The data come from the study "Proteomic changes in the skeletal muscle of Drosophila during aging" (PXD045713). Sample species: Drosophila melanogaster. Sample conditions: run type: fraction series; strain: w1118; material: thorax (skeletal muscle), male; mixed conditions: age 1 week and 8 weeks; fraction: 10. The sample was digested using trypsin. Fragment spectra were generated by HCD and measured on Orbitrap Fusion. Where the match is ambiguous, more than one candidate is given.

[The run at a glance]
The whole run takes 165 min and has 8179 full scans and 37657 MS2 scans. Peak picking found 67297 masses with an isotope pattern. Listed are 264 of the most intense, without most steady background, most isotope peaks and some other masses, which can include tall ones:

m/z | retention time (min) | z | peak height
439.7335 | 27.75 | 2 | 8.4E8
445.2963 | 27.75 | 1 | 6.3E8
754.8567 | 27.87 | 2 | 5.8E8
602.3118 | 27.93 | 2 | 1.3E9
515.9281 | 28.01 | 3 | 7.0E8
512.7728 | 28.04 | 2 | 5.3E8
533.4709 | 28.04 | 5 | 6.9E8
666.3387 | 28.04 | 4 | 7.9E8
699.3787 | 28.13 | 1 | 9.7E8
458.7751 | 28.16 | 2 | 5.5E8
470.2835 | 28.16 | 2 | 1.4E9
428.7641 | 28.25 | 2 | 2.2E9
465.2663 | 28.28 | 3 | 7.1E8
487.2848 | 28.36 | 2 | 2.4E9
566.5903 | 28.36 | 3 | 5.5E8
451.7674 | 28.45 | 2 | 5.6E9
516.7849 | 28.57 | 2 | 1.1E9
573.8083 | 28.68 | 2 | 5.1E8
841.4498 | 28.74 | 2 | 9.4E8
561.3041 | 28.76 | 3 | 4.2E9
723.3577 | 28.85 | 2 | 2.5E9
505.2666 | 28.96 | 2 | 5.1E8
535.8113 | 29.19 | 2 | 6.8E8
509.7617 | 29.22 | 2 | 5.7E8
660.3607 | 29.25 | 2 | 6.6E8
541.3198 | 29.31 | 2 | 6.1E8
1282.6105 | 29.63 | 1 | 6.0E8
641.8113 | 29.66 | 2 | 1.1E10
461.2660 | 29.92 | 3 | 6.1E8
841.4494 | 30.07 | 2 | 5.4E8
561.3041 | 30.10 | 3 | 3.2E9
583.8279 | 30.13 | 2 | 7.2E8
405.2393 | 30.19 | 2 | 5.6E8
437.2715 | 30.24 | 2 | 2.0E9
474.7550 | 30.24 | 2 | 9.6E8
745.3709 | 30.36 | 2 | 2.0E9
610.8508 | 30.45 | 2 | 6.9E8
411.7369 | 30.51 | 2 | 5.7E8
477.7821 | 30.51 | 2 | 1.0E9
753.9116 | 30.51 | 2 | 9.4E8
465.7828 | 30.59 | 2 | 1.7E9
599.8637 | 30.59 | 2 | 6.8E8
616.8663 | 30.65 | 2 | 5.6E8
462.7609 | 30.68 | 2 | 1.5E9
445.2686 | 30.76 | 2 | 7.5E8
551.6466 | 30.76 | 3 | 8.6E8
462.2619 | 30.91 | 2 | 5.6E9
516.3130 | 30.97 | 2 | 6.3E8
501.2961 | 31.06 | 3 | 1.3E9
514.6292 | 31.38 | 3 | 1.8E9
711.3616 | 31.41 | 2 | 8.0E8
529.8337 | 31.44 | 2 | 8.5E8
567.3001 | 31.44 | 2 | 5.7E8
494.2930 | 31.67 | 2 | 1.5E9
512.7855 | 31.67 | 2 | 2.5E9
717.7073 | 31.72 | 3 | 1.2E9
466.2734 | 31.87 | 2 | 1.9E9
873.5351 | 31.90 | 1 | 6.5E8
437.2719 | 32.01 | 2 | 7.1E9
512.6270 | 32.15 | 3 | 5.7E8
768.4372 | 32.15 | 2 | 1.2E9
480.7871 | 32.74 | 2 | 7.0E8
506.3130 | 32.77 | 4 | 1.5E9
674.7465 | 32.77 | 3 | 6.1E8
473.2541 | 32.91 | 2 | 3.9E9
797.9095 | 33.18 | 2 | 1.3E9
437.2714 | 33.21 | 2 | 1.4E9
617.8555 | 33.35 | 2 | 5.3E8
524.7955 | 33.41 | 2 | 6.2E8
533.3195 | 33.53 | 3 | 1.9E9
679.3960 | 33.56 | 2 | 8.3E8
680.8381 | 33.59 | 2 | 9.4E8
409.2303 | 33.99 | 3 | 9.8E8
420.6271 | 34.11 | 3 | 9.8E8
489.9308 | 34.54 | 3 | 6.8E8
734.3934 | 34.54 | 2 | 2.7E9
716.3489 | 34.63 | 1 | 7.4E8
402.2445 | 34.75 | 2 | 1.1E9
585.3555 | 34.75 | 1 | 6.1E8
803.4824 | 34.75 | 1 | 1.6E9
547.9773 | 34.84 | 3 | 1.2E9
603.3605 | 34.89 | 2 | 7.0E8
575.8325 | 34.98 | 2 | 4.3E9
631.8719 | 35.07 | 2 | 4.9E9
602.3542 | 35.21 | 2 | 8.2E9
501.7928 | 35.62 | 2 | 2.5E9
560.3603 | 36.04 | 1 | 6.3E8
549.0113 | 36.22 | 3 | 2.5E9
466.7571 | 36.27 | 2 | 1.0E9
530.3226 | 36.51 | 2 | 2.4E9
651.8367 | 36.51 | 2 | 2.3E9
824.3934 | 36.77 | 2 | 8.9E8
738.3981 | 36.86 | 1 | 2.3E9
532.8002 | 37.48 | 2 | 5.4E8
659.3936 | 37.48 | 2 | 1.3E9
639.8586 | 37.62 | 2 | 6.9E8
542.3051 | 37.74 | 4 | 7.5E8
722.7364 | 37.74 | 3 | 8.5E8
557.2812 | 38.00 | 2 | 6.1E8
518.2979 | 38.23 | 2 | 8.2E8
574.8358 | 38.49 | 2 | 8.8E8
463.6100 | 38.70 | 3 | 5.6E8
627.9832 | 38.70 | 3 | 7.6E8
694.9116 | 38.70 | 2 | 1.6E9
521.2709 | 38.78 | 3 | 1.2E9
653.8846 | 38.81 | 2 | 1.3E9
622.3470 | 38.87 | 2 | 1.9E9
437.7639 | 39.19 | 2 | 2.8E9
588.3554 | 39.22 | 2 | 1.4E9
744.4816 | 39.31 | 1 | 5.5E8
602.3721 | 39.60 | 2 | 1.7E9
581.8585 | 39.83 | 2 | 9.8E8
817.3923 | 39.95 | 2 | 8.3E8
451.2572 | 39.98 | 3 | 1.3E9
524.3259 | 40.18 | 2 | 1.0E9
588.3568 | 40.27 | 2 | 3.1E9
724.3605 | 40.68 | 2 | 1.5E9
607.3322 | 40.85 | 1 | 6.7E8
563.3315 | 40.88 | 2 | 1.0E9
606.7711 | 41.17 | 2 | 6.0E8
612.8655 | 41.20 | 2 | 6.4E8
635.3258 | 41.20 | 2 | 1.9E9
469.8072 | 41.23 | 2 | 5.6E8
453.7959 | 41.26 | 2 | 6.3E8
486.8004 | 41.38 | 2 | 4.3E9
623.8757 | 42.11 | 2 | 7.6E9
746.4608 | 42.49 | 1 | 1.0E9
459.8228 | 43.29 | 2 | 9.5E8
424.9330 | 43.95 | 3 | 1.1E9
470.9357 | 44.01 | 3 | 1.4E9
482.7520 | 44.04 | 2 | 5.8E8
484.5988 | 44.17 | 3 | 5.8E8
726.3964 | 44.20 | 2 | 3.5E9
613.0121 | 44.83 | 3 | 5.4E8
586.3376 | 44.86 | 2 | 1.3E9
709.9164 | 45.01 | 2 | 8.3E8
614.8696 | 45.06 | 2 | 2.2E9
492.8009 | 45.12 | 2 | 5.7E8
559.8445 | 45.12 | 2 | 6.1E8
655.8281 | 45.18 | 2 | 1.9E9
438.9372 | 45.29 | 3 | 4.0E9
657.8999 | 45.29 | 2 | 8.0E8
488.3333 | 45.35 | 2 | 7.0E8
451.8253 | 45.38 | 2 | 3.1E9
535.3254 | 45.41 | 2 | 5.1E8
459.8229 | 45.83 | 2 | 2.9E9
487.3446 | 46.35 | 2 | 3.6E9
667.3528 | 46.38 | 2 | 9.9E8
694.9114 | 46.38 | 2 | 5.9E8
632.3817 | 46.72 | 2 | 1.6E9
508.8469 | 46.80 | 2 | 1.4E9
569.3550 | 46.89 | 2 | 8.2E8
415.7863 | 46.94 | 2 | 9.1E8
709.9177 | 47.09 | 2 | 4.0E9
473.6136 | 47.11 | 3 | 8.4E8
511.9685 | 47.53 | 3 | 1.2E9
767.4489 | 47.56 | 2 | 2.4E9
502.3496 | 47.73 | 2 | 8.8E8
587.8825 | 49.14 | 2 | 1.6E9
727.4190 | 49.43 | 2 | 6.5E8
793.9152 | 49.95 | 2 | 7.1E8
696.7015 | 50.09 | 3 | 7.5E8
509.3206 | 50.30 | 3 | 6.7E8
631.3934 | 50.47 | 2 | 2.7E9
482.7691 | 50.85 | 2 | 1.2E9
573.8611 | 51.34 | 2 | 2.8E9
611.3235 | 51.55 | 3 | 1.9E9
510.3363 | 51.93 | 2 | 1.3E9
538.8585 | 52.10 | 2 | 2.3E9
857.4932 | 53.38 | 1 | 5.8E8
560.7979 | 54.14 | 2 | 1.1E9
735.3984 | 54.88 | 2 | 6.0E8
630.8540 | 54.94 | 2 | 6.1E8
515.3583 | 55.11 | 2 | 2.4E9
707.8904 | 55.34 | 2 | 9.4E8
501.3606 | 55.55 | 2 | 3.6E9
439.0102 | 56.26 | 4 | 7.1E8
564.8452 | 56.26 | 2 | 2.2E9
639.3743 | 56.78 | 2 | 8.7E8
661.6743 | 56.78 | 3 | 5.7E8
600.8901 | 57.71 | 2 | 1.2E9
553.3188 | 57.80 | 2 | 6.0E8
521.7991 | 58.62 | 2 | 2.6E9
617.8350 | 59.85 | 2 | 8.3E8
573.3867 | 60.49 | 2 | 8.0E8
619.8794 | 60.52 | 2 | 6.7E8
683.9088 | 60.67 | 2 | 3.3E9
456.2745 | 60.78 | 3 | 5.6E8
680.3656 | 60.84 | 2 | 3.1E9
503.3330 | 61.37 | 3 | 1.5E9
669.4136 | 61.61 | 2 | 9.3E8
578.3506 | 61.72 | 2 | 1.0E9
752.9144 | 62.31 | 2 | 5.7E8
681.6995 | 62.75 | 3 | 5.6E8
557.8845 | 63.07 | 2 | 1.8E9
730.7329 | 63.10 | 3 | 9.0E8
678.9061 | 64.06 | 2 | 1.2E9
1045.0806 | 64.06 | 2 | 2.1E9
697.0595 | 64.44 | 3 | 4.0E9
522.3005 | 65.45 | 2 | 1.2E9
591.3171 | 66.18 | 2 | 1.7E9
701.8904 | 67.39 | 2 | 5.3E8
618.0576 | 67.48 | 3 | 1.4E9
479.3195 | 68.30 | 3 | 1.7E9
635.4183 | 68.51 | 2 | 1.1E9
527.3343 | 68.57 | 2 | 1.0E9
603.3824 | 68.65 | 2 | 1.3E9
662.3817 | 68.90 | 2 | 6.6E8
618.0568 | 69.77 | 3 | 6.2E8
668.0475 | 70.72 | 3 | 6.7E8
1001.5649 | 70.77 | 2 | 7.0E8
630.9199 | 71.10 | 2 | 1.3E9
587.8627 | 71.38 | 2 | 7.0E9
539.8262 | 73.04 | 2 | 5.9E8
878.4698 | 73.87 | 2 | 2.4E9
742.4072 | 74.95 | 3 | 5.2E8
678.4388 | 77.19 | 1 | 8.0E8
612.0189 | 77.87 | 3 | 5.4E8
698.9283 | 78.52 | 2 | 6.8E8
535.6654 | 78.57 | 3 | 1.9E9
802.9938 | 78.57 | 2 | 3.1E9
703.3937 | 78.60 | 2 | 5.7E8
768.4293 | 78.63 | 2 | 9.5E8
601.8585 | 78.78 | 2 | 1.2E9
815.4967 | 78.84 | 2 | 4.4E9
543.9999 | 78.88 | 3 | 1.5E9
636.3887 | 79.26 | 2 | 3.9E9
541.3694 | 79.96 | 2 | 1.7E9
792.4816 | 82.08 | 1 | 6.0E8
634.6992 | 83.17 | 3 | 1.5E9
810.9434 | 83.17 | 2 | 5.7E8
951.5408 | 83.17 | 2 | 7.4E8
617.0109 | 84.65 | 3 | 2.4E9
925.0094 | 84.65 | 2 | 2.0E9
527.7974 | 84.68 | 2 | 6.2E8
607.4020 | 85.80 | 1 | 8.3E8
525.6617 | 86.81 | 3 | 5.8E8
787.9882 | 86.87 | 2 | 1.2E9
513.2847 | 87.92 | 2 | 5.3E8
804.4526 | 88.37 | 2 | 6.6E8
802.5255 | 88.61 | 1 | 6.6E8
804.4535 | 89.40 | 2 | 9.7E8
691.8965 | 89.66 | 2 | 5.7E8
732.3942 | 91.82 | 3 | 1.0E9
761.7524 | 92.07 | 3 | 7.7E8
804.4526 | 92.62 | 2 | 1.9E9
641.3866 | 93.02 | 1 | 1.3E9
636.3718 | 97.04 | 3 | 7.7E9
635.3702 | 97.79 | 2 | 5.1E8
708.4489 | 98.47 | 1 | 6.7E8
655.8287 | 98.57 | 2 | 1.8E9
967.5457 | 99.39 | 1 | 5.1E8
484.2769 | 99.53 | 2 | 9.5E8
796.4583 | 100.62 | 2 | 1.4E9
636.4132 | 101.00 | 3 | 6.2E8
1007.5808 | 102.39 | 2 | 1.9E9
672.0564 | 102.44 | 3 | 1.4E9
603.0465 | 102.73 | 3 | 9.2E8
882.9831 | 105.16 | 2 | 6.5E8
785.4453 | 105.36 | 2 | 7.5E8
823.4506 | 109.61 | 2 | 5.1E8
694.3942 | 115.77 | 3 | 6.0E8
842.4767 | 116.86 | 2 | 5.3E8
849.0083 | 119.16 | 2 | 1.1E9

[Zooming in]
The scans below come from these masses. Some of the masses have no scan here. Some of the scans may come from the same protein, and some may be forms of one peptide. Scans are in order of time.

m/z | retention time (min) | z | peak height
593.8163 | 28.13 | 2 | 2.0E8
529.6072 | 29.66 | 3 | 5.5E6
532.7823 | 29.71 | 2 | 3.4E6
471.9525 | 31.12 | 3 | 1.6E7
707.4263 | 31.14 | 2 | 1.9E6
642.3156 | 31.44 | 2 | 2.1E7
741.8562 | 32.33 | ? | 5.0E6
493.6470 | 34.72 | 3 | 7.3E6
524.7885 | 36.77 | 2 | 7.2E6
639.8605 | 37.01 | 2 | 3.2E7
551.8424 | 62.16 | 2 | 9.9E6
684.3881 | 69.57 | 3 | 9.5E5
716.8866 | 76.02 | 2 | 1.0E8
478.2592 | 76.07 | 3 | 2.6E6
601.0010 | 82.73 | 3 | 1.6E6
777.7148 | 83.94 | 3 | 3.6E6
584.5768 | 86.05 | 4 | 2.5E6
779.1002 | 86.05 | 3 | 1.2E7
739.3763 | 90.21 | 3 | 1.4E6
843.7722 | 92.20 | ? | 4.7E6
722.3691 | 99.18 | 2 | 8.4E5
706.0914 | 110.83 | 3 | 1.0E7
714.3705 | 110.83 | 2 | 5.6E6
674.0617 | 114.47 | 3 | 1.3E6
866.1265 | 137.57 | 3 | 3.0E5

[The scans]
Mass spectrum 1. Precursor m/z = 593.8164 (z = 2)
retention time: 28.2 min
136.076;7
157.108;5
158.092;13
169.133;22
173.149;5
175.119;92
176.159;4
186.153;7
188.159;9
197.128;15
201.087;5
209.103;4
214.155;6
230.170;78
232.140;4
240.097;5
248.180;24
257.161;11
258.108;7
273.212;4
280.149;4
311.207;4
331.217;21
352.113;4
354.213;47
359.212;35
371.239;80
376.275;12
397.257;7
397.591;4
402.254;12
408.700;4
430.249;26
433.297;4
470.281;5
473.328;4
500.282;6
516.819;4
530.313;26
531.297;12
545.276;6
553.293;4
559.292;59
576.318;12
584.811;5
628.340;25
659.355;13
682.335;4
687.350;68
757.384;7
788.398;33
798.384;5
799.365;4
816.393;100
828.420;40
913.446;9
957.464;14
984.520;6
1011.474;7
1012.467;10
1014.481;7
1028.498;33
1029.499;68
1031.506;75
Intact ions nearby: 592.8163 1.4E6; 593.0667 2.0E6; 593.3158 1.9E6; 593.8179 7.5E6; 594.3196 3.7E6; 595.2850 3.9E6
Labelled peaks: y_1 +R = 175.119, y_3 +PV = 371.239, y_4 +E = 500.282, y_5 +Q = 628.340, y_6 +E = 757.384, y_7 +A = 828.420, b_1 +[TMT6plex]-E = 359.212, b_2 +A = 430.249, b_3 +E = 559.292, b_4 +Q = 687.350, b_5 +E = 816.393, b_6 +P = 913.446, y_1-H2O = 157.108, y_1-NH3 = 158.092, y_2-NH3 = 257.161, y_3-NH3 = 354.213, b_5-H2O = 798.384, b_5-NH3 = 799.365, a_1 = 331.217, a_2 = 402.254, a_3 = 531.297, a_4 = 659.355, a_5 = 788.398, precursor-H2O(2+) = 584.811, int PV-CO = 169.133, int PV = 197.128, int AE = 201.087, int EQ-H2O = 240.097, int EQ = 258.108, whole tag = 230.170
Likeliest peptide: [TMT6plex]-EAEQEPVR (prob. 0.99)
From: Drosophila dodeca-satellite protein 1 (Dp1, Q9U982)

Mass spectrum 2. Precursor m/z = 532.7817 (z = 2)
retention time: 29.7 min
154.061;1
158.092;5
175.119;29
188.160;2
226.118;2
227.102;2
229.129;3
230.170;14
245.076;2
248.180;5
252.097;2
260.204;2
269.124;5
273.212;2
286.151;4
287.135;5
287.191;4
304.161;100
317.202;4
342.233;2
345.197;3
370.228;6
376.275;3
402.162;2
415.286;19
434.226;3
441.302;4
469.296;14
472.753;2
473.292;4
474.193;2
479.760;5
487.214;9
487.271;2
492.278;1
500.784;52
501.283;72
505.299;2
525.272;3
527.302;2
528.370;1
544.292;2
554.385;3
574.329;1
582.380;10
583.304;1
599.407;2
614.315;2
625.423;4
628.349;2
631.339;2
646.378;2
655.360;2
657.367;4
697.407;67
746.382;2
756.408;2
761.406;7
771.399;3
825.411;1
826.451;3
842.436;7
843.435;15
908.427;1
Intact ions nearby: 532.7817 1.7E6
Labelled peaks: y_1 +R = 175.119, y_2 +E = 304.161, y_5 +VID = 631.339, b_1 +[TMT6plex]-G = 287.191, b_2 +M[Oxidation] = 434.226, b_4 +VI = 646.378, b_5 +D = 761.406, y_1-NH3 = 158.092, y_2-H2O = 286.151, y_2-NH3 = 287.135, y_3-NH3 = 402.162, y_5-NH3 = 614.315, b_2-CH4SO = 370.228, b_3-CH4SO = 469.296, b_4-CH4SO = 582.380, b_5-CH4SO = 697.407, b_6-CH4SO = 826.451, a_3 = 505.299, precursor-CH4SO(2+) = 500.784, whole tag = 230.170
Likeliest peptide: [TMT6plex]-GM[Oxidation]VIDER (prob. 0.98)
From: Dumpy, isoform Q (dpy, M9PB30)

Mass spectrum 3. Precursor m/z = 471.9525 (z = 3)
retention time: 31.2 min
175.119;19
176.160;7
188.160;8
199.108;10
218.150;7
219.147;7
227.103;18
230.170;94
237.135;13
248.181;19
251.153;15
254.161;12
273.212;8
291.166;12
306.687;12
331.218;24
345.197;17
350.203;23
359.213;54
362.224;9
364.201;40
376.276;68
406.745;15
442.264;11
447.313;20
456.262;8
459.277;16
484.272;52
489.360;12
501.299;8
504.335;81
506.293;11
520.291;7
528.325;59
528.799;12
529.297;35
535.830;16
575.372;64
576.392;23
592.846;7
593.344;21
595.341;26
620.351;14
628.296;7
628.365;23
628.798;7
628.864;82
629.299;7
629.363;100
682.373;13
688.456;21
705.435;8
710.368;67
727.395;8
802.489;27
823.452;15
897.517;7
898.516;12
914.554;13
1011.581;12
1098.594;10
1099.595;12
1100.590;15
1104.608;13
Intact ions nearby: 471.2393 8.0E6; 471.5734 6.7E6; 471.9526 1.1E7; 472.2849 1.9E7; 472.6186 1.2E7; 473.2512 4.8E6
Labelled peaks: y_1 +K[TMT6plex] = 376.276, y_2 +I = 489.360, y_3 +S = 576.392, y_4 +E = 705.435, y_5 +P = 802.489, y_7(2+) +PR = 528.325, b_1 +[TMT6plex]-E = 359.213, b_2 +P = 456.262, b_3(2+) +R = 306.687, b_3-NH3 = 595.341, a_1 = 331.218, whole tag = 230.170
Likeliest peptide: [TMT6plex]-EPRPESIK[TMT6plex] (prob. 0.99)
From: RNA-binding protein NOB1 (Dmel\CG2972, Q9W2Y4)

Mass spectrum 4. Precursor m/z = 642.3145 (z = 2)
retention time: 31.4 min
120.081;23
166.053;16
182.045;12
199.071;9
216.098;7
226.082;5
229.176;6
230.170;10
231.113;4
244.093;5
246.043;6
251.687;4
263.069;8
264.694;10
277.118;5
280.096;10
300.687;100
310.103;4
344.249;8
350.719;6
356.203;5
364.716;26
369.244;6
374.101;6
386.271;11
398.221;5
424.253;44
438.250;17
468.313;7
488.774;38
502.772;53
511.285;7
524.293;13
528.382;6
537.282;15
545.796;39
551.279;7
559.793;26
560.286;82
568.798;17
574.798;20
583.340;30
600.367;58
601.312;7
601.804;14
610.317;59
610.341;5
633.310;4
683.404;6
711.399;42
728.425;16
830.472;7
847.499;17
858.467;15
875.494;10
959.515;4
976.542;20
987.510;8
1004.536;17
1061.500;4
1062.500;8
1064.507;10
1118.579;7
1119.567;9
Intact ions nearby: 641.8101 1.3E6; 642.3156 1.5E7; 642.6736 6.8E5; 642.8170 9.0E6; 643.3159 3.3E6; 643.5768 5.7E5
Labelled peaks: y_1 +M[Oxidation] = 166.053, y_2 +N = 280.096, b_1 +[TMT6plex]-R = 386.271, b_3 +VD = 600.367, b_4 +Q = 728.425, b_4(2+) = 364.716, b_5 +F = 875.494, b_5(2+) = 438.250, b_6 +E = 1004.536, b_6(2+) = 502.772, b_7 +N = 1118.579, b_7(2+) = 559.793, y_2-CH4SO = 216.098, y_2-NH3 = 263.069, b_2-NH3 = 468.313, b_3-NH3 = 583.340, b_4-NH3 = 711.399, b_4-NH3(2+) = 356.203, b_5-NH3 = 858.467, b_6-NH3 = 987.510, b_7-NH3(2+) = 551.279, a_5 = 847.499, a_6 = 976.542, precursor-CH4SO(2+) = 610.317, precursor-H2O(2+) = 633.310, imm F = 120.081, whole tag = 230.170
Likeliest peptide: [TMT6plex]-RVDQFENM[Oxidation] (prob. 0.99)
From: Moesin/ezrin/radixin homolog 1 (Moe, P46150)

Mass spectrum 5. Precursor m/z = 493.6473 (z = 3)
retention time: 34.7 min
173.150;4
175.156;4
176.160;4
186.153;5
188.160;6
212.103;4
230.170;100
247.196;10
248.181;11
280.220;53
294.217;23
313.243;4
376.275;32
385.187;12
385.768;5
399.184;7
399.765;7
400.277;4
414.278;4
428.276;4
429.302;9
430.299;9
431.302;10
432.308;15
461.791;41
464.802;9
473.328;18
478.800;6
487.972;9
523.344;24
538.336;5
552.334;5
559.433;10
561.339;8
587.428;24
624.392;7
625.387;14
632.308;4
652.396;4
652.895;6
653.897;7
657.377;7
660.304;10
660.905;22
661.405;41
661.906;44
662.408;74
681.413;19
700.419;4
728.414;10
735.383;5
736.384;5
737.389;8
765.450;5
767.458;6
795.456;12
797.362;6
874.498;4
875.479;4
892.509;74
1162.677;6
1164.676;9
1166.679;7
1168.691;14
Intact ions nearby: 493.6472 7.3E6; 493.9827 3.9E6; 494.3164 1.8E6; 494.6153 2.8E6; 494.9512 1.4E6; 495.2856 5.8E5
Labelled peaks: y_1 +K[TMT6plex] = 376.275, y_2 +F = 523.344, y_3 +T = 624.392, y_4 +G = 681.413, y_5 +N = 795.456, y_6 +P = 892.509, b_1 +[TMT6plex]-K[TMT6plex] = 587.428, b_1(2+) = 294.217, b_3(2+) +PN = 399.765, b_4(2+) +G = 428.276, b_5(2+) +T = 478.800, b_6(2+) +F = 552.334, y_6-H2O = 874.498, y_6-NH3 = 875.479, a_1 = 559.433, precursor-NH3(3+) = 487.972, whole tag = 230.170
Likeliest peptide: [TMT6plex]-K[TMT6plex]PNGTFK[TMT6plex] (prob. 0.99)
From: Su(P) protein (mPges2, O77287)

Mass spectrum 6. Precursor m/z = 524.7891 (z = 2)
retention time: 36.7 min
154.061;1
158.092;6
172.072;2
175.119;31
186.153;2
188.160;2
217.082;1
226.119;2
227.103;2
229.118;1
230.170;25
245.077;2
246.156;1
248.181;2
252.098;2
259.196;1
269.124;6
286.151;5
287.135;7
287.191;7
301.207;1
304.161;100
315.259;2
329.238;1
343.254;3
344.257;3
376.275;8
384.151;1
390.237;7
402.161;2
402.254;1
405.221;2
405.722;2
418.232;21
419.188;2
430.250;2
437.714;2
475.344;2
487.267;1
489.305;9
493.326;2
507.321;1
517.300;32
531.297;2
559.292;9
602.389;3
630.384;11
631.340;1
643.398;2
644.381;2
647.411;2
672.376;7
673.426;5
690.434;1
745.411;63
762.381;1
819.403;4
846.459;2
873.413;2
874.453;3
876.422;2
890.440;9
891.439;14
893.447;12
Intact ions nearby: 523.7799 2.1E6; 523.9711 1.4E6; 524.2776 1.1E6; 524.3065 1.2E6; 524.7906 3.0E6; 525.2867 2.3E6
Relative to scan 2, this peptide measures about 15.99 Da lighter. Shared peaks include scan 2's b_1, y_1, y_2 and y_5. Moved by the same mass: scan 2's b_2 to 418.232, b_4 to 630.384, b_5 to 745.411.
Labelled peaks: y_1 +R = 175.119, y_2 +E = 304.161, y_3 +D = 419.188, y_5 +VI = 631.340, y_6 +M = 762.381, b_1 +[TMT6plex]-G = 287.191, b_2 +M = 418.232, b_3 +V = 517.300, b_4 +I = 630.384, b_5 +D = 745.411, b_6 +E = 874.453, y_1-NH3 = 158.092, y_2-H2O = 286.151, y_2-NH3 = 287.135, y_3-NH3 = 402.161, a_1 = 259.196, a_2 = 390.237, a_3 = 489.305, a_4 = 602.389, a_6 = 846.459, int DE-CO = 217.082, int ID = 229.118, int DE = 245.077, whole tag = 230.170
Likeliest peptide: [TMT6plex]-GMVIDER (prob. 0.99)
From: Dumpy, isoform Q (dpy, M9PB30)

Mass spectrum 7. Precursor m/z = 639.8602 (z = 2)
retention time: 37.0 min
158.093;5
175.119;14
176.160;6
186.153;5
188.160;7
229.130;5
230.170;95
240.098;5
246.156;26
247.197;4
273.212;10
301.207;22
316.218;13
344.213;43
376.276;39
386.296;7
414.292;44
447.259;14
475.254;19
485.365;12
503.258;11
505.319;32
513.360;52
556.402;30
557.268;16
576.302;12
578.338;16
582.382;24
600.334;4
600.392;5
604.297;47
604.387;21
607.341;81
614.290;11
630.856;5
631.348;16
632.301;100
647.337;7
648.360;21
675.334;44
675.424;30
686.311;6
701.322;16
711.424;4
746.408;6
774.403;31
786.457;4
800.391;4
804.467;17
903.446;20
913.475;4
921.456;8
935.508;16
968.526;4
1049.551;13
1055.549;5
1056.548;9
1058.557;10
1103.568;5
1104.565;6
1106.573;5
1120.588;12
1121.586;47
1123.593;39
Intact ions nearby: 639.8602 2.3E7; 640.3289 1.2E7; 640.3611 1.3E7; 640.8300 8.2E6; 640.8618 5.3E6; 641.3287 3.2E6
Labelled peaks: y_1 +K[TMT6plex] = 376.276, y_2 +E = 505.319, y_3 +V = 604.387, y_4 +A = 675.424, y_5 +E = 804.467, y_6 +M = 935.508, b_1 +[TMT6plex]-N = 344.213, b_2 +M = 475.254, b_3 +E = 604.297, b_4 +A = 675.334, b_5 +V = 774.403, b_6 +E = 903.446, y_5-H2O = 786.457, a_1 = 316.218, a_2 = 447.259, a_3 = 576.302, a_4 = 647.337, a_5 = 746.408, precursor-H2O(2+) = 630.856, precursor-NH3(2+) = 631.348, whole tag = 230.170
Likeliest peptide: [TMT6plex]-NMEAVEK[TMT6plex] (prob. 0.99)
From: Moesin/ezrin/radixin homolog 1 (Moe, P46150)

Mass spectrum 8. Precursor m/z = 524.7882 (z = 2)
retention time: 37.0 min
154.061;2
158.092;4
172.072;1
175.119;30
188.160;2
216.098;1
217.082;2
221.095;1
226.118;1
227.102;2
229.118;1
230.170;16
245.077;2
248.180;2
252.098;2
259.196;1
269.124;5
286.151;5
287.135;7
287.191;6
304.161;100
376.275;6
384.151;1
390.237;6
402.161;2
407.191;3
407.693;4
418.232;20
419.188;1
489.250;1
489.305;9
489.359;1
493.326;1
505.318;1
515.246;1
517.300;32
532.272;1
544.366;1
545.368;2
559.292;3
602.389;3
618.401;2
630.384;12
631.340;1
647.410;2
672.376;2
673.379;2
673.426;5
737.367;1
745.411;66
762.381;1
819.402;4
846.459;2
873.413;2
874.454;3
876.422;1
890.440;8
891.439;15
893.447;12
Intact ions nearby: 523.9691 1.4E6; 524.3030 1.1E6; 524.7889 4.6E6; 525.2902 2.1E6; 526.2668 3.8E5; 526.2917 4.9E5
Same precursor as scan 6 and at about the same time. Shared peaks include that scan's b_4, b_5, b_6, y_1, y_2, y_3, y_5 and y_6.
Labelled peaks: y_1 +R = 175.119, y_2 +E = 304.161, y_3 +D = 419.188, y_4 +I = 532.272, y_5 +V = 631.340, y_6 +M = 762.381, b_1 +[TMT6plex]-G = 287.191, b_2 +M = 418.232, b_3 +V = 517.300, b_4 +I = 630.384, b_5 +D = 745.411, b_6 +E = 874.454, y_1-NH3 = 158.092, y_2-H2O = 286.151, y_2-NH3 = 287.135, y_3-NH3 = 402.161, y_4-NH3 = 515.246, a_1 = 259.196, a_2 = 390.237, a_3 = 489.305, a_4 = 602.389, a_6 = 846.459, int DE-CO = 217.082, int ID = 229.118, int DE = 245.077, whole tag = 230.170
Likeliest peptide: [TMT6plex]-GMVIDER (prob. 0.99)
From: Dumpy, isoform Q (dpy, M9PB30)

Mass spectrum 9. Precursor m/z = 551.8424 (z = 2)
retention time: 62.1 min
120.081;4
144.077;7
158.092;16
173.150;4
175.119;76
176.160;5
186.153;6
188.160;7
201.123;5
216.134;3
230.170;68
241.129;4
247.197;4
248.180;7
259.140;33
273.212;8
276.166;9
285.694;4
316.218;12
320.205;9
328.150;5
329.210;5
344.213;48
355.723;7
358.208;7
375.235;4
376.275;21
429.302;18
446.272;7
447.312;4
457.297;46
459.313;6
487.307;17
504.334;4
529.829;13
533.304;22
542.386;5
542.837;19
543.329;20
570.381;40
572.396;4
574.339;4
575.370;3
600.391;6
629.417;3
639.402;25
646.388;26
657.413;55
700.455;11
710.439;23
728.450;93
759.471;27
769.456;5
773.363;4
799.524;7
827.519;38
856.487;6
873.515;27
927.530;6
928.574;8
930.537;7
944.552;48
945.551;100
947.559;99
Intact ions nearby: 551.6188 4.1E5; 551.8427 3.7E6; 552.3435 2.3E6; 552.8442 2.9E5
Labelled peaks: y_1 +R = 175.119, y_2 +T = 276.166, y_3 +V = 375.235, y_4 +A = 446.272, y_5 +S = 533.304, y_6 +L = 646.388, y_7 +L = 759.471, b_1 +[TMT6plex]-N = 344.213, b_2 +L = 457.297, b_3 +L = 570.381, b_4 +S = 657.413, b_5 +A = 728.450, b_6 +V = 827.519, b_7 +T = 928.574, y_1-NH3 = 158.092, y_2-NH3 = 259.140, y_3-NH3 = 358.208, b_4-H2O = 639.402, b_5-H2O = 710.439, a_1 = 316.218, a_2 = 429.302, a_3 = 542.386, a_4 = 629.417, a_5 = 700.455, a_6 = 799.524, precursor-H2O(2+) = 542.837, precursor-NH3(2+) = 543.329, int LS = 201.123, whole tag = 230.170
Likeliest peptide: [TMT6plex]-NLLSAVTR (prob. 0.99)
From: Catenin alpha (alpha-Cat, P35220)

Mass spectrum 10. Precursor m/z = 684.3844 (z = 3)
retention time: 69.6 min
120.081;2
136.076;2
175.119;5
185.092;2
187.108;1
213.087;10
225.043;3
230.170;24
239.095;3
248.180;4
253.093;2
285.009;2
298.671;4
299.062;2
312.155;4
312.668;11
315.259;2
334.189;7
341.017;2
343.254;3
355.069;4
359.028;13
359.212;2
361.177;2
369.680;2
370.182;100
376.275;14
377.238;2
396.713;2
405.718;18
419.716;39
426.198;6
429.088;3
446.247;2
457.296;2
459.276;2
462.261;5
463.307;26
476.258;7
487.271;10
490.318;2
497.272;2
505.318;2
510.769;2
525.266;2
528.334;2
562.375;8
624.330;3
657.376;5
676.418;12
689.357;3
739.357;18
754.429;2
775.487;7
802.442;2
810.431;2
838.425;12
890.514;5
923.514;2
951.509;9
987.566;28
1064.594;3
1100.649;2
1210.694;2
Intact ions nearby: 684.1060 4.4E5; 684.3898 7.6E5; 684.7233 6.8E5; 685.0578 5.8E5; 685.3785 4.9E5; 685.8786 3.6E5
Labelled peaks: y_1 +K[TMT6plex] = 376.275, y_2 +S = 463.307, y_3 +V = 562.375, y_4 +N = 676.418, y_5 +V = 775.487, y_6 +D = 890.514, y_7 +P = 987.566, y_8 +I = 1100.649, b_1 +[TMT6plex]-E = 359.212, b_3 +GA = 487.271, b_4 +H = 624.330, b_4(2+) = 312.668, b_5 +D = 739.357, b_5(2+) = 370.182, b_6 +V = 838.425, b_6(2+) = 419.716, b_7 +I = 951.509, b_7(2+) = 476.258, b_8 +I = 1064.594, b_5-H2O(2+) = 361.177, a_3 = 459.276, a_6 = 810.431, a_7 = 923.514, int PD-CO = 185.092, int VS = 187.108, int PD = 213.087, int HD = 253.093, int PDV = 312.155, int PDVN = 426.198, int PDVNV = 525.266, whole tag = 230.170
Likeliest peptide: [TMT6plex]-EGAHDVIIPDVNVSK[TMT6plex] (prob. 0.90)
From: LD27413p (Dmel\CG8079, Q7K0W0)

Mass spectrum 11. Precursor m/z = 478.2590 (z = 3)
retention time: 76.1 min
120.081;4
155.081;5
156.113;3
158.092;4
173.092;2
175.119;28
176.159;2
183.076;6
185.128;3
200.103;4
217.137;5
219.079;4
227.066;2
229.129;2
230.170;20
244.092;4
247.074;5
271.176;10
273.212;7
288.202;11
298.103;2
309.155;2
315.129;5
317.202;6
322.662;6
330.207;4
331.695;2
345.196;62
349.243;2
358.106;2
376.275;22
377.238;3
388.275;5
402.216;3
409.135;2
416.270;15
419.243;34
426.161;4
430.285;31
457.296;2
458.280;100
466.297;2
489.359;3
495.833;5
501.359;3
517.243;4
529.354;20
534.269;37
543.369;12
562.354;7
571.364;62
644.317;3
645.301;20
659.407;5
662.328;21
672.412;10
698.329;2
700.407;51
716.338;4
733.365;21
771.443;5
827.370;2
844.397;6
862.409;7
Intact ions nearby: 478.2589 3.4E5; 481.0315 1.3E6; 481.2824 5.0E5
Labelled peaks: y_1 +R = 175.119, y_2 +I = 288.202, y_3 +M = 419.243, y_4 +D = 534.269, y_5 +Q = 662.328, y_6 +A = 733.365, y_7 +E = 862.409, b_1 +[TMT6plex]-D = 345.196, b_2 +L = 458.280, b_3 +L = 571.364, b_4 +E = 700.407, b_5 +A = 771.443, y_1-NH3 = 158.092, y_2-NH3 = 271.176, y_3-NH3 = 402.216, y_4-NH3 = 517.243, y_5-H2O = 644.317, y_5-NH3 = 645.301, y_5-H2O(2+) = 322.662, y_6-NH3 = 716.338, y_7-H2O = 844.397, a_1 = 317.202, a_2 = 430.285, a_3 = 543.369, a_4 = 672.412, int AQ = 200.103, int DM-CO = 219.079, int QD = 244.092, int DM = 247.074, int AQD = 315.129, whole tag = 230.170
Likeliest peptide: [TMT6plex]-DLLEAQDMIR (prob. 0.99)
From: Moesin/ezrin/radixin homolog 1 (Moe, P46150)

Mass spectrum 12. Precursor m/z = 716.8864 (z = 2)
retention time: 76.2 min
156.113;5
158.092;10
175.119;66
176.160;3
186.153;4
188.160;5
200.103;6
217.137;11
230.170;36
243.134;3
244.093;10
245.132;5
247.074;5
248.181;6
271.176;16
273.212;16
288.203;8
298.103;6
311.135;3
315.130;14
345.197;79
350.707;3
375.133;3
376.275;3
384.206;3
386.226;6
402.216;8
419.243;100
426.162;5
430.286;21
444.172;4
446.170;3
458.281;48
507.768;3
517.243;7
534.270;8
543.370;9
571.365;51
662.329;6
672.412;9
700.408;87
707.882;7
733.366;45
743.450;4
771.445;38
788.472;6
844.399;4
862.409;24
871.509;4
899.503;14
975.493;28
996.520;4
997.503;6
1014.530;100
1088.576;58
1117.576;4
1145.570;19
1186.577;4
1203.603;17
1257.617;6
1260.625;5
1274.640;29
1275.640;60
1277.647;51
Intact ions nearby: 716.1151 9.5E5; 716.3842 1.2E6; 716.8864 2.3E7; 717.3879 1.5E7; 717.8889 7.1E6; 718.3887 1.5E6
The same neutral mass as scan 11, in a different charge state and at about the same time. Shared peaks include scan 11's b_5, y_1, y_2, y_3, y_4, y_5, y_6 and y_7.
Labelled peaks: y_1 +R = 175.119, y_2 +I = 288.203, y_3 +M = 419.243, y_4 +D = 534.270, y_5 +Q = 662.329, y_6 +A = 733.366, y_7 +E = 862.409, y_8 +L = 975.493, y_9 +L = 1088.576, b_1 +[TMT6plex]-D = 345.197, b_2 +L = 458.281, b_3 +L = 571.365, b_4 +E = 700.408, b_5 +A = 771.445, b_6 +Q = 899.503, b_7 +D = 1014.530, b_8 +M = 1145.570, y_1-NH3 = 158.092, y_2-NH3 = 271.176, y_3-NH3 = 402.216, y_4-NH3 = 517.243, y_7-H2O = 844.399, b_7-H2O = 996.520, b_7-NH3 = 997.503, a_2 = 430.286, a_3 = 543.370, a_4 = 672.412, a_5 = 743.450, a_6 = 871.509, a_8 = 1117.576, precursor-H2O(2+) = 707.882, int AQ = 200.103, int MI-CO = 217.137, int LE = 243.134, int QD = 244.093, int MI = 245.132, int DM = 247.074, int AQD = 315.130, int QDM = 375.133, int EAQD = 444.172, int AQDM = 446.170, whole tag = 230.170
Likeliest peptide: [TMT6plex]-DLLEAQDMIR (prob. 0.99)
From: Moesin/ezrin/radixin homolog 1 (Moe, P46150)

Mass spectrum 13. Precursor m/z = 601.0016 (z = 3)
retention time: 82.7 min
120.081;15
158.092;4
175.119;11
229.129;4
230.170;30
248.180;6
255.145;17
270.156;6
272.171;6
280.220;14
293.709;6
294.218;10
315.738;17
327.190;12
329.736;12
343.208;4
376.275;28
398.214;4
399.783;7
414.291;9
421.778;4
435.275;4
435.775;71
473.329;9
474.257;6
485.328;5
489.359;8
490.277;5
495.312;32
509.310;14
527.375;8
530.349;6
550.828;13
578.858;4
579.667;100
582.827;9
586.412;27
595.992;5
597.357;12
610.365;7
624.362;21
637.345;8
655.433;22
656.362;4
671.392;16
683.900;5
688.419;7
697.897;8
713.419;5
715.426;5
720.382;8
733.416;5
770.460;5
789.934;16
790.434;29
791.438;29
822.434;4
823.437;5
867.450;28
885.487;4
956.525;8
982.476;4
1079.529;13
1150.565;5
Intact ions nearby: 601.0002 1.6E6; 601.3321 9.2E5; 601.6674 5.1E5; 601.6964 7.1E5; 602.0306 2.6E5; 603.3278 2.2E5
Labelled peaks: y_1 +R = 175.119, y_2 +P = 272.171, y_3 +A = 343.208, y_4 +F = 490.277, y_5 +F = 637.345, b_1(2+) +[TMT6plex]-K[TMT6plex] = 294.218, b_2(2+) +A = 329.736, b_4(2+) +PD = 435.775, b_5(2+) +F = 509.310, b_6(2+) +M[Oxidation] = 582.827, b_7(2+) +F = 656.362, y_1-NH3 = 158.092, y_2-NH3 = 255.145, y_6-CH4SO = 720.382, y_7-CH4SO = 867.450, y_8-CH4SO = 982.476, y_9-CH4SO = 1079.529, y_10-CH4SO = 1150.565, precursor-CH4SO(3+) = 579.667, imm F = 120.081, whole tag = 230.170
Likeliest peptide: [TMT6plex]-K[TMT6plex]APDFM[Oxidation]FFAPR (prob. 0.99)
From: Moesin/ezrin/radixin homolog 1 (Moe, P46150)

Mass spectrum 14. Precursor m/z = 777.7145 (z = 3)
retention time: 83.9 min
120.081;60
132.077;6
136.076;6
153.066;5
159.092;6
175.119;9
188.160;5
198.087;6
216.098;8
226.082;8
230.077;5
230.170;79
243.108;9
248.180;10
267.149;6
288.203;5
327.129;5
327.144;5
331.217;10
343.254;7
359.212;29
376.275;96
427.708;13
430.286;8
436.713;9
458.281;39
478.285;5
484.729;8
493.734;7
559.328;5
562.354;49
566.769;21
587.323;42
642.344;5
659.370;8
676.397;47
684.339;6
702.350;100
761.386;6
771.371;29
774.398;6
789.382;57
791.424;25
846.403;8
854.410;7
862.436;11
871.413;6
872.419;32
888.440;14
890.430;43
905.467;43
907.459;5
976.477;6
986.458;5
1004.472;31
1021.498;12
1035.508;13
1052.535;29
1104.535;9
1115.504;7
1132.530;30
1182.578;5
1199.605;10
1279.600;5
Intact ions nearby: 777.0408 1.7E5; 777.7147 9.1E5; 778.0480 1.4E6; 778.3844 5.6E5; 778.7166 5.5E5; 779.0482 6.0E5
Labelled peaks: y_1 +K[TMT6plex] = 376.275, y_2 +W = 562.354, y_3 +N = 676.397, y_4 +D = 791.424, y_5 +N = 905.467, y_6 +F = 1052.535, y_7 +F = 1199.605, b_1 +[TMT6plex]-E = 359.212, b_2 +V = 458.281, b_3 +E = 587.323, b_4 +D = 702.350, b_5 +S = 789.382, b_6 +T = 890.430, b_7 +N = 1004.472, b_8 +Q = 1132.530, b_9 +F = 1279.600, y_3-NH3 = 659.370, y_4-NH3 = 774.398, y_5-NH3 = 888.440, y_6-NH3 = 1035.508, y_7-NH3 = 1182.578, b_4-H2O = 684.339, b_5-H2O = 771.371, b_6-H2O = 872.419, b_7-H2O = 986.458, b_8-NH3 = 1115.504, a_1 = 331.217, a_2 = 430.286, a_3 = 559.328, a_5 = 761.386, a_6 = 862.436, a_7 = 976.477, a_8 = 1104.535, int TN-H2O = 198.087, int TN = 216.098, int ND = 230.077, int NQ = 243.108, imm F = 120.081, imm W = 159.092, whole tag = 230.170
Likeliest peptide: [TMT6plex]-EVEDSTNQFFNDNWK[TMT6plex] (prob. 0.99)
From: IP09938p (Jhbp11, Q9VB77)

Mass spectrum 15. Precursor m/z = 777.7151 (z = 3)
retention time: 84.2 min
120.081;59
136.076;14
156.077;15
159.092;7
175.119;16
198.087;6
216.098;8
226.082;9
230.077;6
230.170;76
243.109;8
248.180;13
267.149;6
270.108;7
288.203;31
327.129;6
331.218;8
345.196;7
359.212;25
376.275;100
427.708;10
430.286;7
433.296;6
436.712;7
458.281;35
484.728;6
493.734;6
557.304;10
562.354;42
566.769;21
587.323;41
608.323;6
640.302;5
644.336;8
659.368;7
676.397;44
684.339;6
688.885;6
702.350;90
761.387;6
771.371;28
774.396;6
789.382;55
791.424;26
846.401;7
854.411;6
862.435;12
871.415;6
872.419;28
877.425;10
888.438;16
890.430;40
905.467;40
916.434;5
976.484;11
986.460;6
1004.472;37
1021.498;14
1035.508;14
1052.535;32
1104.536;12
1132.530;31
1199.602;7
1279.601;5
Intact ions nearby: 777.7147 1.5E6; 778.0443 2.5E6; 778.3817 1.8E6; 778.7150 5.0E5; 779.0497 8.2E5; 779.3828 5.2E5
The same precursor as scan 14 and at about the same time. Shared peaks include that scan's b_9, y_1, y_2, y_3, y_4, y_5, y_6 and y_7.
Labelled peaks: y_1 +K[TMT6plex] = 376.275, y_2 +W = 562.354, y_3 +N = 676.397, y_4 +D = 791.424, y_5 +N = 905.467, y_6 +F = 1052.535, y_7 +F = 1199.602, b_1 +[TMT6plex]-E = 359.212, b_2 +V = 458.281, b_3 +E = 587.323, b_4 +D = 702.350, b_5 +S = 789.382, b_6 +T = 890.430, b_7 +N = 1004.472, b_8 +Q = 1132.530, b_9 +F = 1279.601, y_3-NH3 = 659.368, y_4-NH3 = 774.396, y_5-NH3 = 888.438, y_6-NH3 = 1035.508, b_4-H2O = 684.339, b_5-H2O = 771.371, b_6-H2O = 872.419, b_7-H2O = 986.460, a_1 = 331.218, a_2 = 430.286, a_5 = 761.387, a_6 = 862.435, a_7 = 976.484, a_8 = 1104.536, int TN-H2O = 198.087, int TN = 216.098, int ND = 230.077, int NQ = 243.109, imm F = 120.081, imm W = 159.092, whole tag = 230.170
Likeliest peptide: [TMT6plex]-EVEDSTNQFFNDNWK[TMT6plex] (prob. 0.99)
From: IP09938p (Jhbp11, Q9VB77)

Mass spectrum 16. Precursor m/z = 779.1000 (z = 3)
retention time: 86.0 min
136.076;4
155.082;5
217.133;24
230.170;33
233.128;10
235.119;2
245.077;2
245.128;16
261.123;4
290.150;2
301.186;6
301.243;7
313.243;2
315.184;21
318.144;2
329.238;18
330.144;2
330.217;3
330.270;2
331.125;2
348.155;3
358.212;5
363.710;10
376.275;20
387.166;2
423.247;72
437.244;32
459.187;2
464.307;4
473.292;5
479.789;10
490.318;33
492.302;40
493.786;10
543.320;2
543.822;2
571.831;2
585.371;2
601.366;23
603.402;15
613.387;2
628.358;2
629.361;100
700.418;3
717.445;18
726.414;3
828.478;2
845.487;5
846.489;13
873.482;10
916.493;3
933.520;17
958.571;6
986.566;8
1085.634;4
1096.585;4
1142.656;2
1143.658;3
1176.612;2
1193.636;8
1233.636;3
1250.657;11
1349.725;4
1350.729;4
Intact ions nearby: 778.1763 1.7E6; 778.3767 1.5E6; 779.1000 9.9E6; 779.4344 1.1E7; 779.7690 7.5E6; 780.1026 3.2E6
Labelled peaks: y_1 +K[TMT6plex] = 376.275, y_2 +N = 490.318, y_3 +L = 603.402, y_4 +N = 717.445, y_5 +E = 846.489, y_6 +S = 933.520, y_7 +Y = 1096.585, y_8 +P = 1193.636, y_9 +G = 1250.657, y_10 +V = 1349.725, b_1 +[TMT6plex]-V = 329.238, b_2 +Y = 492.302, b_3 +H = 629.361, b_3(2+) = 315.184, b_4 +P = 726.414, b_4(2+) = 363.710, b_5 +F = 873.482, b_5(2+) = 437.244, b_6 +I = 986.566, b_6(2+) = 493.786, b_7 +V = 1085.634, b_7(2+) = 543.320, b_8 +G = 1142.656, b_8(2+) = 571.831, y_2-NH3 = 473.292, y_4-NH3 = 700.418, y_5-H2O = 828.478, y_6-NH3 = 916.493, y_8-NH3 = 1176.612, y_9-NH3 = 1233.636, a_1 = 301.243, a_2 = 464.307, a_3 = 601.366, a_5 = 845.487, a_6 = 958.571, int GP = 155.082, int PF-CO = 217.133, int PY-CO = 233.128, int HP = 235.119, int PF = 245.128, int PY = 261.123, int GPY = 318.144, int PYS-H2O = 330.144, int SEN = 331.125, int PYS = 348.155, int PFI = 358.212, imm Y = 136.076, whole tag = 230.170, b_7(2+) iso1 = 543.822, b_8 iso1 = 1143.658, y_10 iso1 = 1350.729
Likeliest peptide: [TMT6plex]-VYHPFIVGPYSENLNK[TMT6plex] (prob. 0.99)
From: Drosophila dodeca-satellite protein 1 (Dp1, Q9U982)

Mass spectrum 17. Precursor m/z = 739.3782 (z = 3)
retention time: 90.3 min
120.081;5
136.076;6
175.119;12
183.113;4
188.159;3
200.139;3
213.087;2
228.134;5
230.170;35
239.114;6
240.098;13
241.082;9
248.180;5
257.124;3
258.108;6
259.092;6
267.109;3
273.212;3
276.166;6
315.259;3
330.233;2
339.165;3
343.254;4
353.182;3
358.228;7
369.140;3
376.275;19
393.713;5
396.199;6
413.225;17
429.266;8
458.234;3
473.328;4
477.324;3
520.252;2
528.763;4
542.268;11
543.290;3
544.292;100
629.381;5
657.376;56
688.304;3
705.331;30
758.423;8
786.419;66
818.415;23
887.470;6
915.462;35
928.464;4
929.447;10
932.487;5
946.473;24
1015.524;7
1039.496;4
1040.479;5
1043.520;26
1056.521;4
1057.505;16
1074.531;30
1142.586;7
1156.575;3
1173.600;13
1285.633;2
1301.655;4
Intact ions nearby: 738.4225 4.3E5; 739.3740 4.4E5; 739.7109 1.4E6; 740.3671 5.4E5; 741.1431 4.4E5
Labelled peaks: y_1 +R = 175.119, y_2 +T = 276.166, y_3 +H = 413.225, y_4 +E = 542.268, y_5 +Y = 705.331, y_6 +L = 818.415, y_7 +Q = 946.473, y_8 +Q = 1074.531, y_9 +V = 1173.600, y_10 +Q = 1301.655, b_2 +[TMT6plex]-GA = 358.228, b_3 +A = 429.266, b_4 +D = 544.292, b_5 +I = 657.376, b_6 +E = 786.419, b_7 +E = 915.462, b_8 +Q = 1043.520, b_9 +V = 1142.586, y_3-NH3 = 396.199, y_5-NH3 = 688.304, y_7-H2O = 928.464, y_7-NH3 = 929.447, y_8-H2O = 1056.521, y_8-NH3 = 1057.505, y_8-H2O(2+) = 528.763, y_9-NH3 = 1156.575, a_2 = 330.233, a_5 = 629.381, a_6 = 758.423, a_7 = 887.470, a_8 = 1015.524, int QV-CO = 200.139, int QV = 228.134, int HT = 239.114, int EQ-H2O = 240.098, int EE-H2O = 241.082, int QQ = 257.124, int EQ = 258.108, int EE = 259.092, int EH = 267.109, imm Y = 136.076, whole tag = 230.170
Likeliest peptide: [TMT6plex]-GAADIEEQVQQLYEHTR (prob. 0.99)
From: Poly(A) RNA polymerase, mitochondrial (MTPAP, O46102)

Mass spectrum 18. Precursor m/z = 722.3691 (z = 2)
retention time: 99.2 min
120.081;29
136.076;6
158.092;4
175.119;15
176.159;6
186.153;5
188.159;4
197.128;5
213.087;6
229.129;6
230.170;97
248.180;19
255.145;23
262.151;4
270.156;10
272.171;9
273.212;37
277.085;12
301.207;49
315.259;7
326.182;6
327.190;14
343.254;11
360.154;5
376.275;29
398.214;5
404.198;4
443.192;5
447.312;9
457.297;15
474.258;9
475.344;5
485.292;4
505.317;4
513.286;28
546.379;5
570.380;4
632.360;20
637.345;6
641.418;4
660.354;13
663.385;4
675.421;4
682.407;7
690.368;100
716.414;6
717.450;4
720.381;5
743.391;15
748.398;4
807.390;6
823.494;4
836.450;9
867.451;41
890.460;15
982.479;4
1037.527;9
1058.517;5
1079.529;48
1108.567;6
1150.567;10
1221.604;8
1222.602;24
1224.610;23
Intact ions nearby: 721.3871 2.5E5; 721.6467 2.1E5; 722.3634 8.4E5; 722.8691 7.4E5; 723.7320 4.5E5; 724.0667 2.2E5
Compared with scan 13, the neutral mass is about 357.26 Da lighter. Recurring here: scan 13's y_1, y_2 and y_5.
Labelled peaks: y_1 +R = 175.119, y_2 +P = 272.171, y_5 +FFA = 637.345, b_1 +[TMT6plex]-A = 301.207, b_3 +PD = 513.286, b_4 +F = 660.354, b_5 +M[Oxidation] = 807.390, y_1-NH3 = 158.092, y_2-NH3 = 255.145, y_3-NH3 = 326.182, y_6-CH4SO = 720.381, y_7-CH4SO = 867.451, y_8-CH4SO = 982.479, y_9-CH4SO = 1079.529, b_5-CH4SO = 743.391, b_6-CH4SO = 890.460, b_7-CH4SO = 1037.527, b_8-CH4SO = 1108.567, a_1 = 273.212, a_3 = 485.292, a_4 = 632.360, precursor-CH4SO(2+) = 690.368, int PDF = 360.154, imm F = 120.081, whole tag = 230.170
Likeliest peptide: [TMT6plex]-APDFM[Oxidation]FFAPR (prob. 0.99)
From: Moesin/ezrin/radixin homolog 1 (Moe, P46150)

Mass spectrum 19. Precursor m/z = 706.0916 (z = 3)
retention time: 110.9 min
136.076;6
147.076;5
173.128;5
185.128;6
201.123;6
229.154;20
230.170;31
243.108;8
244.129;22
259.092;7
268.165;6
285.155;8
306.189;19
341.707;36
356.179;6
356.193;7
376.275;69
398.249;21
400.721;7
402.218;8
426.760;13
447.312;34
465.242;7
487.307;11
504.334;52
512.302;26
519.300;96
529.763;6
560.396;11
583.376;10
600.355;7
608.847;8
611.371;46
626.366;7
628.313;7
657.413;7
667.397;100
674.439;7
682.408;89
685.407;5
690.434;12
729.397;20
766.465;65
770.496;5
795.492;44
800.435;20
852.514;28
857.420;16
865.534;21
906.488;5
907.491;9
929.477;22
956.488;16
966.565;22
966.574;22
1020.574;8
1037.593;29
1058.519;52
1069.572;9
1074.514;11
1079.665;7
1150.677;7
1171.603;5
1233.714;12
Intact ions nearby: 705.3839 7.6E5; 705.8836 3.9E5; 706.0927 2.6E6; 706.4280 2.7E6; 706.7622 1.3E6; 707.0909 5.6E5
Labelled peaks: y_1 +K[TMT6plex] = 376.275, y_2 +Q = 504.334, y_3 +Y = 667.397, y_4 +V = 766.465, y_5 +V = 865.534, y_6 +T = 966.574, y_7 +L = 1079.665, b_3 +[TMT6plex]-GPQ = 512.302, b_4 +V = 611.371, b_5 +A = 682.408, b_6 +L = 795.492, b_7 +G = 852.514, b_8 +N = 966.565, b_9 +A = 1037.593, b_10 +L = 1150.677, y_2-NH3 = 487.307, b_9-NH3 = 1020.574, b_11-H2O = 1233.714, a_4 = 583.376, int TV-CO = 173.128, int AL = 185.128, int TV = 201.123, int GNA = 243.108, int LGN = 285.155, int ALGN = 356.193, imm Y = 136.076, whole tag = 230.170
Likeliest peptide: [TMT6plex]-GPQVALGNALTVVYQK[TMT6plex] (prob. 0.99)
From: Drosophila dodeca-satellite protein 1 (Dp1, Q9U982)

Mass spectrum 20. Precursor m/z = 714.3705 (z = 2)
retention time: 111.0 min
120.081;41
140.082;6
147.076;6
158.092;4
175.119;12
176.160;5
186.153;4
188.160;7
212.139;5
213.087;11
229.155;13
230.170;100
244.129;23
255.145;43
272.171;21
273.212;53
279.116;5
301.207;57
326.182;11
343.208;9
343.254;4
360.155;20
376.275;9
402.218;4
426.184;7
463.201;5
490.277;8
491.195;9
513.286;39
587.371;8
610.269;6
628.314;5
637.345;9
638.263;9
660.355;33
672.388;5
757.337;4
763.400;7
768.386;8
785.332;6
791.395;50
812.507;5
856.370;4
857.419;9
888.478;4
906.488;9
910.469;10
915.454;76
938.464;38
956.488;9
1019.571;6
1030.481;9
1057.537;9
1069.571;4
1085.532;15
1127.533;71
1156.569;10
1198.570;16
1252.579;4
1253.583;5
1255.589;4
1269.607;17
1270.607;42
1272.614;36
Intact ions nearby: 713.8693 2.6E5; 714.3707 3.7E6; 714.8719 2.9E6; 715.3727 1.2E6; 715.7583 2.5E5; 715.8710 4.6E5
Relative to scan 18, this peptide measures about 16.00 Da lighter. Recurring here: that scan's b_1, b_3, b_4, y_1, y_2 and y_5. Moved by the same mass: that scan's b_5 to 791.395.
Labelled peaks: y_1 +R = 175.119, y_2 +P = 272.171, y_3 +A = 343.208, y_4 +F = 490.277, y_5 +F = 637.345, y_6 +M = 768.386, y_7 +F = 915.454, y_8 +D = 1030.481, y_9 +P = 1127.533, b_1 +[TMT6plex]-A = 301.207, b_3 +PD = 513.286, b_4 +F = 660.355, b_5 +M = 791.395, b_6 +F = 938.464, b_7 +F = 1085.532, b_8 +A = 1156.569, y_1-NH3 = 158.092, y_2-NH3 = 255.145, y_3-NH3 = 326.182, a_1 = 273.212, a_5 = 763.400, a_6 = 910.469, a_7 = 1057.537, int PD = 213.087, int FM = 279.116, int PDF = 360.155, int FMF = 426.184, int PDFM = 491.195, int PDFMF = 638.263, int PDFMFF = 785.332, imm F = 120.081, whole tag = 230.170
Likeliest peptide: [TMT6plex]-APDFMFFAPR (prob. 0.99)
From: Moesin/ezrin/radixin homolog 1 (Moe, P46150)

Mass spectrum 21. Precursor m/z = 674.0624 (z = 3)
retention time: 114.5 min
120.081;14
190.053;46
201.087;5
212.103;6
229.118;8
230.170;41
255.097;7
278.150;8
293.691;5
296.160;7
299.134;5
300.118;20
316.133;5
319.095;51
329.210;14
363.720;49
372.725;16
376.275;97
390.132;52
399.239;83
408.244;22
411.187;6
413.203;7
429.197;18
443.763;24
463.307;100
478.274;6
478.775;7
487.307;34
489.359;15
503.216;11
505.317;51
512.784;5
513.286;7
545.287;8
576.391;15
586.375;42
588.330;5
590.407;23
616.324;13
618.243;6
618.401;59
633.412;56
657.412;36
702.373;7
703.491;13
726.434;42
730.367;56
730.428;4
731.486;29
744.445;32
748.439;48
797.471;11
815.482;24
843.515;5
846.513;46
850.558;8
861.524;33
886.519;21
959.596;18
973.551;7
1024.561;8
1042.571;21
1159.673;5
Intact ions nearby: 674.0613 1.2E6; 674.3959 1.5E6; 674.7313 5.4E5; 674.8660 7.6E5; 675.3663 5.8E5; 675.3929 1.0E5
Labelled peaks: y_1 +K[TMT6plex] = 376.275, y_2 +S = 463.307, y_3 +I = 576.391, y_4 +G = 633.412, y_5 +D = 748.439, y_6 +L = 861.524, b_3 +[TMT6plex]-ASV = 487.307, b_4 +V = 586.375, b_5 +A = 657.412, b_6 +S = 744.445, b_7 +A = 815.482, b_8 +A = 886.519, b_9 +S = 973.551, y_5-H2O = 730.428, y_6-H2O = 843.515, b_6-H2O = 726.434, b_7-H2O = 797.471, b_10-H2O = 1042.571, int LD = 229.118, whole tag = 230.170
Likeliest peptide: [TMT6plex]-ASVVASAASSVLDGISK[TMT6plex] (prob. 0.99)
From: Unc-13, isoform C (unc-13, Q9V483)

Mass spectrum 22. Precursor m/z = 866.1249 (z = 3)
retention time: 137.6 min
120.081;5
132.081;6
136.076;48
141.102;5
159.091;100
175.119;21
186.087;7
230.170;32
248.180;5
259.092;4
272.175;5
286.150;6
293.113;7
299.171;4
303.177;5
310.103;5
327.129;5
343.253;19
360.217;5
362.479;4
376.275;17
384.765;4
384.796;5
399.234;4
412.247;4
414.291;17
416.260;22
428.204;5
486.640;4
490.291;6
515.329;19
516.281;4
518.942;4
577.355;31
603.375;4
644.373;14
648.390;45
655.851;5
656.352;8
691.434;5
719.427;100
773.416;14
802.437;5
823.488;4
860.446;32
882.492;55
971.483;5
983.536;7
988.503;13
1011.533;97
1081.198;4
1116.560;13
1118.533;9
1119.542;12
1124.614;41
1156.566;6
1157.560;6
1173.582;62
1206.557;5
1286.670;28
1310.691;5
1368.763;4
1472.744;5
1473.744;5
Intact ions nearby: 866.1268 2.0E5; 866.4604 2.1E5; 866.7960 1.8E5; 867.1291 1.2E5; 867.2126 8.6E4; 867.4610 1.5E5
Labelled peaks: y_1 +R = 175.119, y_2 +Q = 303.177, y_3 +L = 416.260, y_4 +V = 515.329, y_5 +E = 644.373, y_6 +E = 773.416, y_7 +S = 860.446, y_8 +Q = 988.503, y_9 +Q = 1116.560, y_10 +G = 1173.582, y_11 +L = 1286.670, y_12 +W = 1472.744, b_1 +[TMT6plex]-L = 343.253, b_2 +A = 414.291, b_3 +Y = 577.355, b_4 +A = 648.390, b_5 +A = 719.427, b_6 +Y = 882.492, b_7 +E = 1011.533, b_8 +L = 1124.614, b_9 +W = 1310.691, y_2-NH3 = 286.150, y_3-NH3 = 399.234, y_8-NH3 = 971.483, y_10-NH3 = 1156.566, a_5 = 691.434, a_7 = 983.536, int GQ = 186.087, int EE = 259.092, int YE = 293.113, int LGQ = 299.171, imm Y = 136.076, imm W = 159.091, whole tag = 230.170, y_10-NH3 iso1 = 1157.560, y_12 iso1 = 1473.744
Likeliest peptide: [TMT6plex]-LAYAAYELWLGQQSEEVLQR (prob. 0.99)
From: Neprilysin-like 18 (Nepl18, Q9VAS2)

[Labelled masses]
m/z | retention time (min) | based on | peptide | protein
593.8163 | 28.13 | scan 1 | [TMT6plex]-EAEQEPVR | Dp1
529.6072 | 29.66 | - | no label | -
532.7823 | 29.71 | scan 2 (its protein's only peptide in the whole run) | [TMT6plex]-GM[Oxidation]VIDER | dpy (rests on one peptide)
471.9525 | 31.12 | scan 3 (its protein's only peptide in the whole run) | [TMT6plex]-EPRPESIK[TMT6plex] | RNA-binding protein NOB1 (Q9W2Y4) (rests on one peptide)
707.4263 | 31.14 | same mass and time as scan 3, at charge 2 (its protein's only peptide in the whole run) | [TMT6plex]-EPRPESIK[TMT6plex] | RNA-binding protein NOB1 (Q9W2Y4) (rests on one peptide)
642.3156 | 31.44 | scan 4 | [TMT6plex]-RVDQFENM[Oxidation] | Moe
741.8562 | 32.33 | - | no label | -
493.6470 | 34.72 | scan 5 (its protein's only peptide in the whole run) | [TMT6plex]-K[TMT6plex]PNGTFK[TMT6plex] | mPges2 (rests on one peptide)
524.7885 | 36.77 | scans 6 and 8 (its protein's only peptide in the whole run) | [TMT6plex]-GMVIDER | dpy (rests on one peptide)
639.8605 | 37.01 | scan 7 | [TMT6plex]-NMEAVEK[TMT6plex] | Moe
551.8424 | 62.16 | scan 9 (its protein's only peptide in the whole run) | [TMT6plex]-NLLSAVTR | alpha-Cat (rests on one peptide)
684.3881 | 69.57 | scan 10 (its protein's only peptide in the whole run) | [TMT6plex]-EGAHDVIIPDVNVSK[TMT6plex] | LD27413p (Q7K0W0) (rests on one peptide)
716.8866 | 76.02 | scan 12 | [TMT6plex]-DLLEAQDMIR | Moe
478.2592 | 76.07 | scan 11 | [TMT6plex]-DLLEAQDMIR | Moe
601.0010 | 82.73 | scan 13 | [TMT6plex]-K[TMT6plex]APDFM[Oxidation]FFAPR | Moe
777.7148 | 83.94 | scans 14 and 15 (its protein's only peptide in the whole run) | [TMT6plex]-EVEDSTNQFFNDNWK[TMT6plex] | Jhbp11 (rests on one peptide)
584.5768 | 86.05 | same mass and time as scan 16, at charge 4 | [TMT6plex]-VYHPFIVGPYSENLNK[TMT6plex] | Dp1
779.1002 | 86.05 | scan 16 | [TMT6plex]-VYHPFIVGPYSENLNK[TMT6plex] | Dp1
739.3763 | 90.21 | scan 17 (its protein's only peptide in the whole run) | [TMT6plex]-GAADIEEQVQQLYEHTR | MTPAP (rests on one peptide)
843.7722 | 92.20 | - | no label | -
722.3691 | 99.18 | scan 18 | [TMT6plex]-APDFM[Oxidation]FFAPR | Moe
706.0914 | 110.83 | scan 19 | [TMT6plex]-GPQVALGNALTVVYQK[TMT6plex] | Dp1
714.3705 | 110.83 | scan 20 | [TMT6plex]-APDFMFFAPR | Moe
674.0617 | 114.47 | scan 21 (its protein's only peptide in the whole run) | [TMT6plex]-ASVVASAASSVLDGISK[TMT6plex] | unc-13 (rests on one peptide)
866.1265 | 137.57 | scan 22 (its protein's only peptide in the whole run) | [TMT6plex]-LAYAAYELWLGQQSEEVLQR | Nepl18 (rests on one peptide)

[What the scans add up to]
- Scans 1, 16 and 19: 3 peptides of Drosophila dodeca-satellite protein 1 (Dp1, Q9U982). These scans cover residues 250-265, 363-378 and 960-967 of its 1301 residues.
- Scans 4, 7, 11, 12, 13, 18 and 20: 5 peptides of Moesin/ezrin/radixin homolog 1 (Moe, P46150). These scans cover residues 264-274, 358-367, 402-408 and 571-578 of its 578 residues.